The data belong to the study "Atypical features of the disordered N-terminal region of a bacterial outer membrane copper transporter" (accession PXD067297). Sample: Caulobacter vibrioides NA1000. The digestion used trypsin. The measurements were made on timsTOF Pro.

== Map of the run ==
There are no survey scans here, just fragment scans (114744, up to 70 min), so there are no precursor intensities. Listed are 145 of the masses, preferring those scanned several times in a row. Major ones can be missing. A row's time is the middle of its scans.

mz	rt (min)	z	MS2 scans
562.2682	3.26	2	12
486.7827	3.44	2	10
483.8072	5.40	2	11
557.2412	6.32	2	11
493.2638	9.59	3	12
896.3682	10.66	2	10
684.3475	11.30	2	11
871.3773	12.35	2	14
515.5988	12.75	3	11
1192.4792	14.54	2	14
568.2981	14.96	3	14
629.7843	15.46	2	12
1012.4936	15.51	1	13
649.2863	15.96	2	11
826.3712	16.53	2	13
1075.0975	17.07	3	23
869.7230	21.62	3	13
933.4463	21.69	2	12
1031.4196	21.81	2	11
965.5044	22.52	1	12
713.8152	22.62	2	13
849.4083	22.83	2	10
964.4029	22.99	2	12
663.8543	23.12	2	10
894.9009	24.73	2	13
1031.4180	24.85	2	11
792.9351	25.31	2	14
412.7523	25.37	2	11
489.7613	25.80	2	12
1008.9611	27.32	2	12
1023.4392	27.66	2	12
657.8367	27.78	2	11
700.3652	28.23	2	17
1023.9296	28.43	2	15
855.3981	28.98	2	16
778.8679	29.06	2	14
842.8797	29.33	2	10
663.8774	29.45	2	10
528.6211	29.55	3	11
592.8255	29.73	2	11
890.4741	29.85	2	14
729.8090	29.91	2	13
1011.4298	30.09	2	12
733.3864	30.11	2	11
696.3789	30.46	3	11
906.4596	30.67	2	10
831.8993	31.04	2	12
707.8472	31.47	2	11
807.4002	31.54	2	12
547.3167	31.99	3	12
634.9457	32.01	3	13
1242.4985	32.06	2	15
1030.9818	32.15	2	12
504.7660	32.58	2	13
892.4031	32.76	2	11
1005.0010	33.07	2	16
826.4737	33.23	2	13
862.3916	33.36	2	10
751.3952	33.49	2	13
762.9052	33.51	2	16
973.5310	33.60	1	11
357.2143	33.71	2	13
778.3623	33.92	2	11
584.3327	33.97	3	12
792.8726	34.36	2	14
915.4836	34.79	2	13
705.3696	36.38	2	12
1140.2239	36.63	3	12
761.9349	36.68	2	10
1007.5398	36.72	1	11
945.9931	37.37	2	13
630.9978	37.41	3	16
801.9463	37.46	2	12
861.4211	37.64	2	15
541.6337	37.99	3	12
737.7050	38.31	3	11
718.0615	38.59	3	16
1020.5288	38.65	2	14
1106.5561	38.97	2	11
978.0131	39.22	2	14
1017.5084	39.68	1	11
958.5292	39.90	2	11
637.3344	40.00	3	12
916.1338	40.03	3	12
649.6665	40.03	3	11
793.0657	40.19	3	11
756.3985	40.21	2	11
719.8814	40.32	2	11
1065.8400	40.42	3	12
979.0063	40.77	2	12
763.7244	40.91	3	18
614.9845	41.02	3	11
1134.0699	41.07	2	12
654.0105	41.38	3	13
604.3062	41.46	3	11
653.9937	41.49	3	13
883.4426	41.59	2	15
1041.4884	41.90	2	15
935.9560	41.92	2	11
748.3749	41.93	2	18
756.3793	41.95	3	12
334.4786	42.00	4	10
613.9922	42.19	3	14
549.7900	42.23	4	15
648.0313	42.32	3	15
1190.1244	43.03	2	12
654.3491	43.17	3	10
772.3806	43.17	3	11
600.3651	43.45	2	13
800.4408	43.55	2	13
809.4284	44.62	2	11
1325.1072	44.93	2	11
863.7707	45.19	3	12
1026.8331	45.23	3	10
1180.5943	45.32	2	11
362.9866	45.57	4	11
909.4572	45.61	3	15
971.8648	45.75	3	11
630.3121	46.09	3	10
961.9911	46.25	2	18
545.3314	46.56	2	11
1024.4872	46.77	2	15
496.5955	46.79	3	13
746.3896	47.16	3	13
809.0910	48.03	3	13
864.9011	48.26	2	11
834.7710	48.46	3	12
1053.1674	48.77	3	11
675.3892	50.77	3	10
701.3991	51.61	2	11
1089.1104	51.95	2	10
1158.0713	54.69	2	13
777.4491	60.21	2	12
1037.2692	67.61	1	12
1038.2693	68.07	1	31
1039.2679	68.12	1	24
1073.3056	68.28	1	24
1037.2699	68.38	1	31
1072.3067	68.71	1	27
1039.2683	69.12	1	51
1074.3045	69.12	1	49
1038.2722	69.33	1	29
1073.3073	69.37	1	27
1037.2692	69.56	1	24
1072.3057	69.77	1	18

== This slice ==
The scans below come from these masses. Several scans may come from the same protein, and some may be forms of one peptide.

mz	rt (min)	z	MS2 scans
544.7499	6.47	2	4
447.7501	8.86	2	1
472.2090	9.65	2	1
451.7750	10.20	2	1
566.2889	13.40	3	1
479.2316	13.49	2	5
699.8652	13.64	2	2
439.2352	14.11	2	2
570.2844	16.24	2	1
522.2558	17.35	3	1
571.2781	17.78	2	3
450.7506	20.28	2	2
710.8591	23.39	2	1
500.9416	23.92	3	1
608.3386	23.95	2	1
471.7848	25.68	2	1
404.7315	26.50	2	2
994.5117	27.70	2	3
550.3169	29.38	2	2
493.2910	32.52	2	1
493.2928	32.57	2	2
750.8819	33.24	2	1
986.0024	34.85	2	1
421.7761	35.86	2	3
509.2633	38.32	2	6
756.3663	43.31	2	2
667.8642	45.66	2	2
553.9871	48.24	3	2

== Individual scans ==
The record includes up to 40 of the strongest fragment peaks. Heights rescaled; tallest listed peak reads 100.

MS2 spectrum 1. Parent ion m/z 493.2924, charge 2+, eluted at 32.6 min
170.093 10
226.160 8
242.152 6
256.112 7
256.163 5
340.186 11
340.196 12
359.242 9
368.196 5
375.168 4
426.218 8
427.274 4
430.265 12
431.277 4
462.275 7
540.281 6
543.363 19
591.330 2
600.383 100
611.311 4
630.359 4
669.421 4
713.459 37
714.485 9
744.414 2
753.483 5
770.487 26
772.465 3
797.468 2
What it could be:
1. GGTGLGLAIAR | 0.99
From: histidine kinase (cenK, A0A0H3C509)
Peak annotations: y6 600.383 | y7 713.459 | y8 770.487 | y5 543.363 | y3 359.242 | internal GLA 242.152 | b5-H2O 368.196 | y9-H2O++ 427.274

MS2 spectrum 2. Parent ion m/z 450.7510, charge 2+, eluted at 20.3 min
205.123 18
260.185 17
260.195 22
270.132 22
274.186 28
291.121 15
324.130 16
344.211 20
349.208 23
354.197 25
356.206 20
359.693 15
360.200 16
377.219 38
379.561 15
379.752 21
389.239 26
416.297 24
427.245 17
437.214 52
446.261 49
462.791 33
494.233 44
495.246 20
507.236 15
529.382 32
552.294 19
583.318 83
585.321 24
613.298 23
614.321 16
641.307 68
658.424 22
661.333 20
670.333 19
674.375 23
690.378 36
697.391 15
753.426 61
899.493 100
What it could be:
1. FGIHGEIK | 0.99
From: 2,5-dioxovalerate dehydrogenase (CCNA_02881, A0A0H3CBS0)
Peak annotations: y5 583.318 | b6 641.307 | y7 753.426 | internal IHGE 437.214 | y4 446.261 | y7++ 377.219 | y3 389.239 | y2 260.195 | internal HGE 324.130

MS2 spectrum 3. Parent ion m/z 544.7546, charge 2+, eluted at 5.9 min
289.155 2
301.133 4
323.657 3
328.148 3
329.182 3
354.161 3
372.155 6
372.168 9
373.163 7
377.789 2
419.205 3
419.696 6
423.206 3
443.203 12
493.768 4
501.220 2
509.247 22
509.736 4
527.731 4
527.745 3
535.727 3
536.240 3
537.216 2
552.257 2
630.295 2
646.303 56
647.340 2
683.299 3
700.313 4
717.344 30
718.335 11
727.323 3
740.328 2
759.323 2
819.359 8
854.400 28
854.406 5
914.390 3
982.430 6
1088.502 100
What it could be:
1. AYHAHGYNR | 0.99
From: NAD(P)H-quinone reductase (CCNA_00205, A0A0H3C4P7)
Peak annotations: parent 1088.502 | y5 646.303 | y6 717.344 | y7 854.400 | y4 509.247 | b4 443.203 | b3 372.168 | y6-NH3 700.313 | parent-NH3++ 536.240 | y5++ 323.657 | b3-H2O 354.161 | b8 914.390

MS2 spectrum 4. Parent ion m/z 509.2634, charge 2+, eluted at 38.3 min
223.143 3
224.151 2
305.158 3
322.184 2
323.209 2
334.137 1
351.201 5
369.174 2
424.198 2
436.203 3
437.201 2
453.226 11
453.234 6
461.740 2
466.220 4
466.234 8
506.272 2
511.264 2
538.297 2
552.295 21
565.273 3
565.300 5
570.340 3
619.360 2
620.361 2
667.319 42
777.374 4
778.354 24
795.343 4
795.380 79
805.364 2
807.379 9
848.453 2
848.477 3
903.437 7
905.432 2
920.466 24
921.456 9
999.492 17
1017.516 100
What it could be: not identified

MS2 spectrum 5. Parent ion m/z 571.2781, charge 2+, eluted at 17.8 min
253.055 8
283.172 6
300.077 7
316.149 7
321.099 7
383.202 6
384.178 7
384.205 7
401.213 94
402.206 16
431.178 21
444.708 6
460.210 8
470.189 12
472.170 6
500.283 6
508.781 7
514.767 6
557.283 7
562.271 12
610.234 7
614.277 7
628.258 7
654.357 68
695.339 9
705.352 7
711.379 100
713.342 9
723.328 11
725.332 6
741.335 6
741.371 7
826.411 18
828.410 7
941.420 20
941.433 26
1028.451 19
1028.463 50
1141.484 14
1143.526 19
What it could be:
1. LSDDGPGVPER | 0.99
From: histidine kinase (cenK, A0A0H3C509)
Peak annotations: y7 711.379 | y3 401.213 | y6 654.357 | y10 1028.463 | y9 941.433 | b4 431.178 | y8 826.411 | b5-H2O 470.189 | parent-H2O++ 562.271 | b8-H2O 723.328 | a8 713.342 | b3 316.149 | y4 500.283 | y3-H2O 383.202 | b8 741.335

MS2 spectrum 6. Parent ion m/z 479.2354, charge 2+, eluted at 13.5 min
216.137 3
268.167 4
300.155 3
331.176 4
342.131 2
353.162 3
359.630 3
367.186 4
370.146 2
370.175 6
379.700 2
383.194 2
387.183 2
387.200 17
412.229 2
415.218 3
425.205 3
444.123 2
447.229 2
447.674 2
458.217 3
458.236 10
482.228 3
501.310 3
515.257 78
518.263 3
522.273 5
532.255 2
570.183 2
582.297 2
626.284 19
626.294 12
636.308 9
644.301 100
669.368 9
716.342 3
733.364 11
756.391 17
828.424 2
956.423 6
What it could be:
1. EAIEGAPDR | 0.99
From: histidine kinase (cenK, A0A0H3C509)
Peak annotations: y6 644.301 | y5 515.257 | y6-H2O 626.284 | y3 387.200 | y4 458.236 | y3-NH3 370.175 | b5-H2O 482.228 | internal IEG 300.155 | b4-H2O 425.205 | y8 828.424

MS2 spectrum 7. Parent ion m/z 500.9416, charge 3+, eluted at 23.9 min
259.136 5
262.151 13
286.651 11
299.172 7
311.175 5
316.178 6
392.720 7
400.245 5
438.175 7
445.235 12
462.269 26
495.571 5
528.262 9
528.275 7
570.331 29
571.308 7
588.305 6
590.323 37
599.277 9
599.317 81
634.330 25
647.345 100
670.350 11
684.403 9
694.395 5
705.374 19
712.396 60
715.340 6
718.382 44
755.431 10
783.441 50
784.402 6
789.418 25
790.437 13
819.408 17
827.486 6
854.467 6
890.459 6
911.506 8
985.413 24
What it could be:
1. ERLEAIAAGGATVSR | 0.99
From: Nicotinate-nucleotide--dimethylbenzimidazole phosphoribosyltransferase (CCNA_01367, A0A0H3C745)
Peak annotations: y7 647.345 | b5 599.317 | b6 712.396 | b7 783.441 | y8 718.382 | y6 590.323 | y4 462.269 | y9 789.418 | y2 262.151 | y4-NH3 445.235 | a6 684.403 | b4 528.275 | b8 854.467 | b6-H2O 694.395

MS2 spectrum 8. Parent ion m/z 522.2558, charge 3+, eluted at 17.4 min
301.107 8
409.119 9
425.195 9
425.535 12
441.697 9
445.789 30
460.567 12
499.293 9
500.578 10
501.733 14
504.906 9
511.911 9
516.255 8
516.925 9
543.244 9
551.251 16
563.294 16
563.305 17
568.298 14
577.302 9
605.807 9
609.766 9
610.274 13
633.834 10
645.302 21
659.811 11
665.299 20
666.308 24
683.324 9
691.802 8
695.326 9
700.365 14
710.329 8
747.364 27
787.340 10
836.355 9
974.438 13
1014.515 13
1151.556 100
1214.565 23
What it could be:
1. ADNIHWQHTDVTK | 0.99
From: Multifunctional fusion protein (cysC, A0A0H3C9Q7)
Peak annotations: y9 1151.556 | y12++ 747.364 | y5 563.305 | b5 551.251 | y6 700.365 | b8++ 501.733 | y8 1014.515 | b9-H2O++ 543.244 | b10++ 609.766 | y6-NH3 683.324 | parent-H2O+++ 516.255

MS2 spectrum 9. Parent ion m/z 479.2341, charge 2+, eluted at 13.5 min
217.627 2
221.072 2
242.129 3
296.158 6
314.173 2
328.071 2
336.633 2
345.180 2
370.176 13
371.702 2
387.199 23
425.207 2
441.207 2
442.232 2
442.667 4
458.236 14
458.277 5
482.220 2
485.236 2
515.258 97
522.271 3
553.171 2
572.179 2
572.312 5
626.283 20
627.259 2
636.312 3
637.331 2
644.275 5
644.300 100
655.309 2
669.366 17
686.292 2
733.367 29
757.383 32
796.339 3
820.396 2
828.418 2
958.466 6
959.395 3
Same precursor as scan 6 and at about the same time. Recurring here: scan 6's y3, y4, y5, y6 and y8.
What it could be:
1. EAIEGAPDR | 0.99
From: histidine kinase (cenK, A0A0H3C509)
Peak annotations: y6 644.300 | y5 515.258 | y7 757.383 | y3 387.199 | y4 458.236 | y3-NH3 370.176 | b3-H2O 296.158 | y8 828.418 | b3 314.173 | b5-H2O 482.220 | y4-NH3 441.207 | b4-H2O 425.207

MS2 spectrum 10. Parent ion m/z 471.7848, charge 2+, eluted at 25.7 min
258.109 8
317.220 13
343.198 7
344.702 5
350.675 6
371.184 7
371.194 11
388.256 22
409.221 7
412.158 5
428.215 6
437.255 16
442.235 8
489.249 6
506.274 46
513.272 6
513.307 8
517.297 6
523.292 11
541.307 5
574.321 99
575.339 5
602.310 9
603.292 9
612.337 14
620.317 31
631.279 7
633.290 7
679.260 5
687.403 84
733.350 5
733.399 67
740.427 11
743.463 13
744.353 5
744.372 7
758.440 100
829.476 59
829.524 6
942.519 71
What it could be:
1. LAALGEAVAK | 0.99
From: histidine kinase (cenK, A0A0H3C509)
Peak annotations: y8 758.440 | y6 574.321 | y7 687.403 | y9 829.476 | y4 388.256 | y3 317.220 | internal ALGE 371.194 | y8-H2O 740.427 | internal GEA 258.109 | y5 517.297

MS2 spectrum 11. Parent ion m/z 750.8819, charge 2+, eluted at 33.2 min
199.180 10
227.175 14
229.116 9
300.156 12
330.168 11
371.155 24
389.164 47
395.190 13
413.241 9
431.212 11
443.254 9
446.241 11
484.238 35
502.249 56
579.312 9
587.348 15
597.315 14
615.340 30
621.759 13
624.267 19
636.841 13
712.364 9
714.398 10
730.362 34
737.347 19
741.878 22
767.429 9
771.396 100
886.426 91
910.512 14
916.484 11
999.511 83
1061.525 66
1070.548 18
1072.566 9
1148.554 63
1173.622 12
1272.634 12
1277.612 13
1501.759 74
What it could be:
1. IDTTAIDPVEAAER | 0.99
From: Multifunctional fusion protein (cysC, A0A0H3C9Q7)
Peak annotations: y7 771.396 | y8 886.426 | y9 999.511 | b5 502.249 | internal DTTA 389.164 | b5-H2O 484.238 | b7 730.362 | b6 615.340 | parent-H2O++ 741.878 | y10 1070.548 | b6-H2O 597.315 | y12 1272.634 | internal AID 300.156 | y4 446.241 | b4 431.212 | b3 330.168 | b2 229.116 | b7-H2O 712.364

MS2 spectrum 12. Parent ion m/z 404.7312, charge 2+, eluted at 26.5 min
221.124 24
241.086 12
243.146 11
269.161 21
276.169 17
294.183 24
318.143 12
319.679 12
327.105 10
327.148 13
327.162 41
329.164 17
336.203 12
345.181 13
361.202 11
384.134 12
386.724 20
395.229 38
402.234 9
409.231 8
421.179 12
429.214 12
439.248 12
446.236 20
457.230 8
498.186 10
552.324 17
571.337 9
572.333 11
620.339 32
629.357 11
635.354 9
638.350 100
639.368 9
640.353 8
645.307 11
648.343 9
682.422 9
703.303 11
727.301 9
What it could be:
1. GLSGVTFK | 0.90
From: NAD(P)H-quinone reductase (CCNA_00205, A0A0H3C4P7)
Peak annotations: y6 638.350 | y3 395.229 | y6-H2O 620.339 | y2 294.183 | y2-H2O 276.169 | y6++ 319.679

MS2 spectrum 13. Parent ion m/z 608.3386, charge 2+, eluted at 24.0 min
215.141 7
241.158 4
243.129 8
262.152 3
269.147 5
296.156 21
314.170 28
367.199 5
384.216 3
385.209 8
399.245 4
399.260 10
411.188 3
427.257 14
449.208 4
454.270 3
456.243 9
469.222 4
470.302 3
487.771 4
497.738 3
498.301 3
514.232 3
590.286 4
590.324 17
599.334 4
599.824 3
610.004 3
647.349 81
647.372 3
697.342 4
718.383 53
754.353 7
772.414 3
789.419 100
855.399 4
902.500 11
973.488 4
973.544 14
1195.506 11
Against scan 7, this peptide measures about 285.14 Da lighter. Shared peaks include that scan's y2, y6, y7, y8 and y9. Shifted by that mass: that scan's b4 to 243.129 (b2 here), b5 to 314.170 (b3 here), b6 to 427.257 (b4 here), b7 to 498.301 (b5 here).
What it could be:
1. LEAIAAGGATVSR | 0.99
From: Nicotinate-nucleotide--dimethylbenzimidazole phosphoribosyltransferase (CCNA_01367, A0A0H3C745)
Peak annotations: y9 789.419 | y7 647.349 | y8 718.383 | b3 314.170 | b3-H2O 296.156 | y6 590.324 | y11 973.544 | b4 427.257 | y10 902.500 | a4 399.260 | b2 243.129 | internal EAIA 385.209 | a2 215.141 | parent-H2O++ 599.334 | b5 498.301 | y2 262.152 | parent-NH3++ 599.824

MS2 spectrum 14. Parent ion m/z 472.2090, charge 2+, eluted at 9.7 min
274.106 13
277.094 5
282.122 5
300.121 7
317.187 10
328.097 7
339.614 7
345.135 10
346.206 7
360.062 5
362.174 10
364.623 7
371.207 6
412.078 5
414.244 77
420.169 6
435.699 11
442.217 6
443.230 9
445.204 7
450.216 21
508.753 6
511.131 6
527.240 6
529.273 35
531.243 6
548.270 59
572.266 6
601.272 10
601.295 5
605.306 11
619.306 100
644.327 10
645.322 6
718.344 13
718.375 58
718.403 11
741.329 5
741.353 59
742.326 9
What it could be:
1. SDPDDPAAR | 0.99
From: histidine kinase (cenK, A0A0H3C509)
Peak annotations: y4 414.244 | y7 741.353 | y5 529.273 | y3 317.187 | y7-H2O++ 362.174 | b3 300.121

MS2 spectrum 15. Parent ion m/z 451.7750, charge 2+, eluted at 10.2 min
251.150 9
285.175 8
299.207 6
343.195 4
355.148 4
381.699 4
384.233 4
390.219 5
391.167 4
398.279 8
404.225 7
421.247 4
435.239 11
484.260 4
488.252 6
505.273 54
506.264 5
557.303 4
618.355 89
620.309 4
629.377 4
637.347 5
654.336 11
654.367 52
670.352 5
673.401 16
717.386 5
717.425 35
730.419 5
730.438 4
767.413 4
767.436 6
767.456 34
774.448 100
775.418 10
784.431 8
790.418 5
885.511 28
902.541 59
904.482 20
What it could be:
1. KGVLTQTR | 0.99
From: Multifunctional fusion protein (cysC, A0A0H3C9Q7)
Peak annotations: y7 774.448 | y5 618.355 | parent 902.541 | y4 505.273 | y6 717.425 | b4 398.279 | y3 404.225 | y4-NH3 488.252 | internal LTQ 343.195

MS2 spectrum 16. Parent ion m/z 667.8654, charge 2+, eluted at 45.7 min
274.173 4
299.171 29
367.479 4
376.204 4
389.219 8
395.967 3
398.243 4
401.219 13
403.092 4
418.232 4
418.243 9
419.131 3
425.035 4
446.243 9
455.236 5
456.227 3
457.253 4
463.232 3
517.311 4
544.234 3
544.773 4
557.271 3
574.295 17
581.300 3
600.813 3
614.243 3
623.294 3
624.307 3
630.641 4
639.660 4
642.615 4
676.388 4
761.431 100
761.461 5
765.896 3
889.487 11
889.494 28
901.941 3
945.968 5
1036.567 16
What it could be:
1. ANLFQPFVGSVR | 0.90
From: histidine kinase (cenK, A0A0H3C509)
Peak annotations: y7 761.431 | b3 299.171 | b5 574.295 | y9 1036.567 | y4-NH3 401.219 | y8 889.487 | b4 446.243 | y4 418.243 | internal LFQ 389.219 | y5 517.311 | b5-NH3 557.271

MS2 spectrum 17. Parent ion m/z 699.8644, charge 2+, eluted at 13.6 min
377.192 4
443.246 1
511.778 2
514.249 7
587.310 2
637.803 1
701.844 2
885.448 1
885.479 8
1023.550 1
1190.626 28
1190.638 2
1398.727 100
What it could be:
1. AHPAHPGASELVGR | 0.60
From: 2,5-dioxovalerate dehydrogenase (CCNA_02881, A0A0H3CBS0), if the peptide is right
Peak annotations: parent 1398.727 | y12 1190.626 | y9 885.479 | b5 514.249 | b4 377.192 | y12-NH3++ 587.310 | y10++ 511.778 | y9++ 443.246

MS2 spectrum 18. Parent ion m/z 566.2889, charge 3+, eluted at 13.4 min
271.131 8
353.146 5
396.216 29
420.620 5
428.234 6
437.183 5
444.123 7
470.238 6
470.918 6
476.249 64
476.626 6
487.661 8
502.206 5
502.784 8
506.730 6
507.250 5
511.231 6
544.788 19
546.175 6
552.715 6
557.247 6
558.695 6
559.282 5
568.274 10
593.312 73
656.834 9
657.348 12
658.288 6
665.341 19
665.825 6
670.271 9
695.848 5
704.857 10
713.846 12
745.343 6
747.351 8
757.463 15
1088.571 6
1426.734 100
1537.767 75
What it could be:
1. (ac)-VEPGSPSEDKTQKPR | 0.90
From: histidine kinase (cenK, A0A0H3C509)
Peak annotations: y13 1426.734 | y14-H2O 1537.767 | y10++ 593.312 | y13+++ 476.249 | y12++ 665.341 | y9++ 544.788 | y6 757.463 | y13-H2O++ 704.857 | y12-NH3++ 656.834 | b2 271.131 | y7-NH3++ 428.234 | y9 1088.571

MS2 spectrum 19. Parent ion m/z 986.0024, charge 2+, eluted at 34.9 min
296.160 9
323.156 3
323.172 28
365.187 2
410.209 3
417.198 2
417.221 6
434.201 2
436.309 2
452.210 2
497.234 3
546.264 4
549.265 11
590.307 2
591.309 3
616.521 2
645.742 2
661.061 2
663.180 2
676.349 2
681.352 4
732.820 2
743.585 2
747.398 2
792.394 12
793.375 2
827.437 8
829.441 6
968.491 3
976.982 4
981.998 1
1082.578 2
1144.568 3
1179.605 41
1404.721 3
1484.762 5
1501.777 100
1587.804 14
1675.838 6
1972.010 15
What it could be:
1. (pyro)-QLASSPPQPGPTPALEQGGR | 0.90
From: Nicotinate-nucleotide--dimethylbenzimidazole phosphoribosyltransferase (CCNA_01367, A0A0H3C745)
Peak annotations: y15 1501.777 | y12 1179.605 | internal PPQ 323.172 | b8 792.394 | b6-H2O 549.265 | b3 296.160 | y8 827.437 | y17 1675.838 | y4 417.221 | y15-NH3 1484.762 | y5 546.264 | parent-H2O++ 976.982 | b12 1144.568 | y14 1404.721 | b5-H2O 452.210 | b4-H2O 365.187 | y12++ 590.307

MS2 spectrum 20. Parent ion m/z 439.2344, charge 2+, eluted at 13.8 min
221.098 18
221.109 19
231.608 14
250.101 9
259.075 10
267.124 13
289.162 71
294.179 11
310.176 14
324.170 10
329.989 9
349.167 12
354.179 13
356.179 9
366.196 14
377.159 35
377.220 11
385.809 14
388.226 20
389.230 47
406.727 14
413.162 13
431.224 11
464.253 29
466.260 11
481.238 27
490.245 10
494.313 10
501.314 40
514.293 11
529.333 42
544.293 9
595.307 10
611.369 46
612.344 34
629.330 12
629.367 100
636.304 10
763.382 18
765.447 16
What it could be:
1. (pyro)-QHQLVNR | 0.98
From: BolA-related transcriptional regulator (CCNA_02589, A0A0H3CCI0)
Peak annotations: y5 629.367 | y2 289.162 | y4 501.314 | b3 377.159 | y5-NH3 612.344 | y3 388.226 | a3 349.167 | b4 490.245

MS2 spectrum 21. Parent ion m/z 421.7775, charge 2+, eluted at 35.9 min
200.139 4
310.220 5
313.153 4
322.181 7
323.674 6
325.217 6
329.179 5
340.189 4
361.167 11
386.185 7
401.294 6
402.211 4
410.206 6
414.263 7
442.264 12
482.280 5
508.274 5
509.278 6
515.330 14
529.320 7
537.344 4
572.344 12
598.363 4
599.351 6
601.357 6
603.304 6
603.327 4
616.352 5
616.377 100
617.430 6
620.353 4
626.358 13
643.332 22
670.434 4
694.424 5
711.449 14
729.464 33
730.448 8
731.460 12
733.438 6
What it could be:
1. ILTNLLR | 0.95
From: histidine kinase (cenK, A0A0H3C509)
Peak annotations: y5 616.377 | y6 729.464 | y4 515.330 | y6-H2O 711.449 | b4 442.264 | y3 401.294 | y5-NH3 599.351 | b5-H2O 537.344 | y5-H2O 598.363

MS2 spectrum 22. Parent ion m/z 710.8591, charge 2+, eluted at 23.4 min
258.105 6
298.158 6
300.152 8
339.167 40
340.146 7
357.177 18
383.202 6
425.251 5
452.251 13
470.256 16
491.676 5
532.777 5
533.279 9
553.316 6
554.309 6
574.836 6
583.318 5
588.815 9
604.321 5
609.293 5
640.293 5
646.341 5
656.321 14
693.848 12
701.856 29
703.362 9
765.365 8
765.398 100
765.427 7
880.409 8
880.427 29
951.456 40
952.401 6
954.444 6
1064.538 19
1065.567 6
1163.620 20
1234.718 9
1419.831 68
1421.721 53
What it could be:
1. EQVLADPDQLHR | 0.99
From: histidine kinase (cenK, A0A0H3C509)
Peak annotations: y6 765.398 | b3-H2O 339.167 | y8 951.456 | y7 880.427 | parent-H2O++ 701.856 | y10 1163.620 | y9 1064.538 | b3 357.177 | b4 470.256 | b6 656.321 | b4-H2O 452.251 | internal LAD 300.152 | b3-NH3 340.146 | y6++ 383.202 | y4 553.316 | b2 258.105 | y9++ 532.777 | y11++ 646.341

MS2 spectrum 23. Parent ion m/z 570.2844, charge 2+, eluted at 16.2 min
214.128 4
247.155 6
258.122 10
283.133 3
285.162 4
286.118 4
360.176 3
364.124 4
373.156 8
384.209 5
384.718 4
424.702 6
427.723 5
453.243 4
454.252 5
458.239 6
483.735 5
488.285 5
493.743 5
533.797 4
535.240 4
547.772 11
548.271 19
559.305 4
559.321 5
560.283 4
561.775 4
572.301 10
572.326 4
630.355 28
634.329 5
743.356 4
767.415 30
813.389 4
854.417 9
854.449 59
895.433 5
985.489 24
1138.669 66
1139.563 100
What it could be:
1. (cam)-PMSHAALEAR | 0.80
From: BolA-related transcriptional regulator (CCNA_02589, A0A0H3CCI0), if the peptide is right
Peak annotations: parent 1139.563 | y8 854.449 | y7 767.415 | y6 630.355 | y9 985.489 | a2 258.122 | b3 373.156 | y8++ 427.723 | y5 559.321 | y7++ 384.209 | y4 488.285 | parent-NH3++ 561.775 | b2 286.118

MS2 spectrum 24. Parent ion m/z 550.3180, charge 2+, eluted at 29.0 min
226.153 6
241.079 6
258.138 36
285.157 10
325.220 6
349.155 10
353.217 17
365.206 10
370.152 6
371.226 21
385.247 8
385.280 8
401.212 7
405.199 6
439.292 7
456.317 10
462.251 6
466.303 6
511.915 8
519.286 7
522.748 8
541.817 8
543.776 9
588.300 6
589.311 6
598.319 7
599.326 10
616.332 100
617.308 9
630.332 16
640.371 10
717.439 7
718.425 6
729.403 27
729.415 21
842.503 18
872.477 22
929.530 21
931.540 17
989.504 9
What it could be:
1. VASLLPAKTEA | 0.99
From: NAD(P)H-quinone reductase (CCNA_00205, A0A0H3C4P7)
Peak annotations: y6 616.332 | y9 929.530 | y7 729.415 | b4 371.226 | y8 842.503 | b4-H2O 353.217 | y7++ 365.206 | parent-NH3++ 541.817 | internal ASLL 385.247 | y5 519.286 | y6-H2O 598.319 | b5-H2O 466.303

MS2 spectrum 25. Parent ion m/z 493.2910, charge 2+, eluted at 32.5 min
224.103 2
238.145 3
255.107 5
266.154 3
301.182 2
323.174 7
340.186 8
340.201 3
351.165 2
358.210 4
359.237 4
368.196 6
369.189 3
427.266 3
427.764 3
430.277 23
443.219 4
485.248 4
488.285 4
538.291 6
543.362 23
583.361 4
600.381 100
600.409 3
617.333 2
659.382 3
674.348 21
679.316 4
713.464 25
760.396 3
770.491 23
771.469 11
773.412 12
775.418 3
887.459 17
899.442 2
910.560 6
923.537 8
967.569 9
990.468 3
Same precursor as scan 1 and at about the same time. The peaks in common include that scan's y3, y5, y6, y7 and y8.
What it could be:
1. GGTGLGLAIAR | 0.99
From: histidine kinase (cenK, A0A0H3C509)
Peak annotations: y6 600.381 | y7 713.464 | y4 430.277 | y8 770.491 | y5 543.362 | b5-H2O 368.196 | b7-H2O 538.291 | y10-H2O 910.560 | b4-H2O 255.107 | y3 359.237 | b6 443.219 | y6-NH3 583.361 | y9-NH3++ 427.764 | y9-H2O++ 427.266

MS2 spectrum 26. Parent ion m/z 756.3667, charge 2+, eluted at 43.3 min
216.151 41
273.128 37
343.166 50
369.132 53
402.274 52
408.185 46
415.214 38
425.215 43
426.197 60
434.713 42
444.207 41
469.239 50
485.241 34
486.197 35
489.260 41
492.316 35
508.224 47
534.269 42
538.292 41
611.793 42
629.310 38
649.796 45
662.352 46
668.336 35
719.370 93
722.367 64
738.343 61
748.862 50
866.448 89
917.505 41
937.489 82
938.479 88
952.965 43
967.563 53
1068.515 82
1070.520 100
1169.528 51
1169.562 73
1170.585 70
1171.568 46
What it could be:
1. EAAATMAFGMEALAK | 0.99
From: Nicotinate-nucleotide--dimethylbenzimidazole phosphoribosyltransferase (CCNA_01367, A0A0H3C745)
Peak annotations: y7 719.370 | y8 866.448 | y9 937.489 | y10 1068.515 | y11 1169.562 | b5-H2O 426.197 | y4 402.274 | b4 343.166 | y9++ 469.239 | y6 662.352 | y8-NH3++ 425.215 | y12-H2O++ 611.793 | b5 444.207

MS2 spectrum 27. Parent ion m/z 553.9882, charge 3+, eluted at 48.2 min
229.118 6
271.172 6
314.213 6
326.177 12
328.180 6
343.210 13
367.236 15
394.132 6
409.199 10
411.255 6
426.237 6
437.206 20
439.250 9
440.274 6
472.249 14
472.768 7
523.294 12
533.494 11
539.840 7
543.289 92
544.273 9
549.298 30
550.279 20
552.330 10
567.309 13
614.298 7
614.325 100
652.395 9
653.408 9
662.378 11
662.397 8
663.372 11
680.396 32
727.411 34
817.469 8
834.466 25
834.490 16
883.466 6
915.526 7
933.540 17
What it could be:
1. QPDLLIPGVIAAEPAR | 0.99
From: Nicotinate-nucleotide--dimethylbenzimidazole phosphoribosyltransferase (CCNA_01367, A0A0H3C745)
Peak annotations: y6 614.325 | y5 543.289 | y7 727.411 | b6 680.396 | b5-H2O 549.298 | b8 834.466 | b4-NH3 437.206 | b5-NH3 550.279 | b9 933.540 | internal IPGV 367.236 | y4 472.249 | b5 567.309 | y3 343.210 | y3-NH3 326.177 | b6-NH3 663.372 | b6-H2O 662.397 | b9-H2O 915.526 | internal DL 229.118

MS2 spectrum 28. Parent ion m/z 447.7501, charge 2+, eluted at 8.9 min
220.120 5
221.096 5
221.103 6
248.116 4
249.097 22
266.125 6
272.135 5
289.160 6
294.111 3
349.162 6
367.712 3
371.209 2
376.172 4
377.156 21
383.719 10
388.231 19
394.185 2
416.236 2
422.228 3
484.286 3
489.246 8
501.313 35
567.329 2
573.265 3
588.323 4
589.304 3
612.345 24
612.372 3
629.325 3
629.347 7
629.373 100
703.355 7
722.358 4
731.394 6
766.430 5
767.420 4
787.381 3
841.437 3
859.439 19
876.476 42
Against scan 20, this peptide measures about 17.03 Da heavier. The peaks in common include that scan's y2, y3, y4 and y5. Moved by the same mass: scan 20's b3 to 394.185.
What it could be:
1. QHQLVNR | 0.99
From: BolA-related transcriptional regulator (CCNA_02589, A0A0H3CCI0)
Peak annotations: y5 629.373 | y4 501.313 | y5-NH3 612.345 | b2-NH3 249.097 | b3-NH3 377.156 | y3 388.231 | y6++ 383.719 | b6-NH3 703.355 | b2 266.125 | y2 289.160 | y2-NH3 272.135 | y6 766.430 | b3-H2O 376.172 | b2-H2O 248.116 | b5-H2O 588.323 | y4-NH3 484.286 | b5-NH3 589.304 | b3 394.185

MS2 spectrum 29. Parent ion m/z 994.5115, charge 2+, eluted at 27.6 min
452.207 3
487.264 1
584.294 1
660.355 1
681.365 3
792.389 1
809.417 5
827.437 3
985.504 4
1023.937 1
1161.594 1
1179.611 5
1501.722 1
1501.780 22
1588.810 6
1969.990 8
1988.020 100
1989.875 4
Compared with scan 19, this peptide measures about 17.02 Da heavier. Recurring here: that scan's y8, y12 and y15. Moved by the same mass: that scan's b8 to 809.417, b12 to 1161.594.
What it could be:
1. QLASSPPQPGPTPALEQGGR | 0.90
From: Nicotinate-nucleotide--dimethylbenzimidazole phosphoribosyltransferase (CCNA_01367, A0A0H3C745)
Peak annotations: parent 1988.020 | y15 1501.780 | y16 1588.810 | b8 809.417 | y12 1179.611 | parent-H2O++ 985.504 | y8 827.437 | b7 681.365 | b12 1161.594 | b8-NH3 792.389

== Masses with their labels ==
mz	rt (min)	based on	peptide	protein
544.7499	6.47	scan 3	AYHAHGYNR	NAD(P)H-quinone reductase (A0A0H3C4P7)
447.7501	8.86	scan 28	QHQLVNR	BolA-related transcriptional regulator (A0A0H3CCI0)
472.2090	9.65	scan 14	SDPDDPAAR	cenK
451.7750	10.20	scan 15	KGVLTQTR	cysC
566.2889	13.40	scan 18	(ac)-VEPGSPSEDKTQKPR	cenK
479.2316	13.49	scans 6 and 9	EAIEGAPDR	cenK
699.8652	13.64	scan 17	AHPAHPGASELVGR (uncertain)	2,5-dioxovalerate dehydrogenase (A0A0H3CBS0), if the peptide is right
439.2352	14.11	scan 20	(pyro)-QHQLVNR	BolA-related transcriptional regulator (A0A0H3CCI0)
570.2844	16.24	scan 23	(cam)-PMSHAALEAR (uncertain)	BolA-related transcriptional regulator (A0A0H3CCI0), if the peptide is right
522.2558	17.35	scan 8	ADNIHWQHTDVTK	cysC
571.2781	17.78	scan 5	LSDDGPGVPER	cenK
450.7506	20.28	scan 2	FGIHGEIK	2,5-dioxovalerate dehydrogenase (A0A0H3CBS0)
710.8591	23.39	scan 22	EQVLADPDQLHR	cenK
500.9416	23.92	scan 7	ERLEAIAAGGATVSR	Nicotinate-nucleotide--dimethylbenzimidazole phosphoribosyltransferase (A0A0H3C745)
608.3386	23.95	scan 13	LEAIAAGGATVSR	Nicotinate-nucleotide--dimethylbenzimidazole phosphoribosyltransferase (A0A0H3C745)
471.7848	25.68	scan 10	LAALGEAVAK	cenK
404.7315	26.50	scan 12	GLSGVTFK	NAD(P)H-quinone reductase (A0A0H3C4P7)
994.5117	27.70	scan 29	QLASSPPQPGPTPALEQGGR	Nicotinate-nucleotide--dimethylbenzimidazole phosphoribosyltransferase (A0A0H3C745)
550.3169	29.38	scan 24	VASLLPAKTEA	NAD(P)H-quinone reductase (A0A0H3C4P7)
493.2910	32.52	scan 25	GGTGLGLAIAR	cenK
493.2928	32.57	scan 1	GGTGLGLAIAR	cenK
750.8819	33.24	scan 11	IDTTAIDPVEAAER	cysC
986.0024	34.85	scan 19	(pyro)-QLASSPPQPGPTPALEQGGR	Nicotinate-nucleotide--dimethylbenzimidazole phosphoribosyltransferase (A0A0H3C745)
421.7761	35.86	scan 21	ILTNLLR	cenK
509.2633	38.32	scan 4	not assigned	-
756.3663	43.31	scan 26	EAAATMAFGMEALAK	Nicotinate-nucleotide--dimethylbenzimidazole phosphoribosyltransferase (A0A0H3C745)
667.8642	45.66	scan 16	ANLFQPFVGSVR	cenK
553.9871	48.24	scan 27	QPDLLIPGVIAAEPAR	Nicotinate-nucleotide--dimethylbenzimidazole phosphoribosyltransferase (A0A0H3C745)

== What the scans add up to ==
- Scans 1, 5, 6, 9, 10, 14, 16, 18, 21, 22 and 25: 9 peptides of histidine kinase (cenK, A0A0H3C509). These scans cover residues 2-16, 219-227, 261-270, 364-382, 386-394, 415-425, 428-439 and 441-451 of its 501 residues.
- Scans 3, 12 and 24: 3 peptides of NAD(P)H-quinone reductase (CCNA_00205, A0A0H3C4P7). These scans cover residues 40-47, 126-134 and 183-193 of its 193 residues.
- Scans 7, 13, 19, 26, 27 and 29: 5 peptides of Nicotinate-nucleotide--dimethylbenzimidazole phosphoribosyltransferase (CCNA_01367, A0A0H3C745). These scans cover residues 14-33, 75-89 and 122-152 of its 296 residues.
- Scans 8, 11 and 15: 3 peptides of Multifunctional fusion protein (cysC, A0A0H3C9Q7). These scans cover residues 139-146, 437-449 and 608-621 of its 635 residues.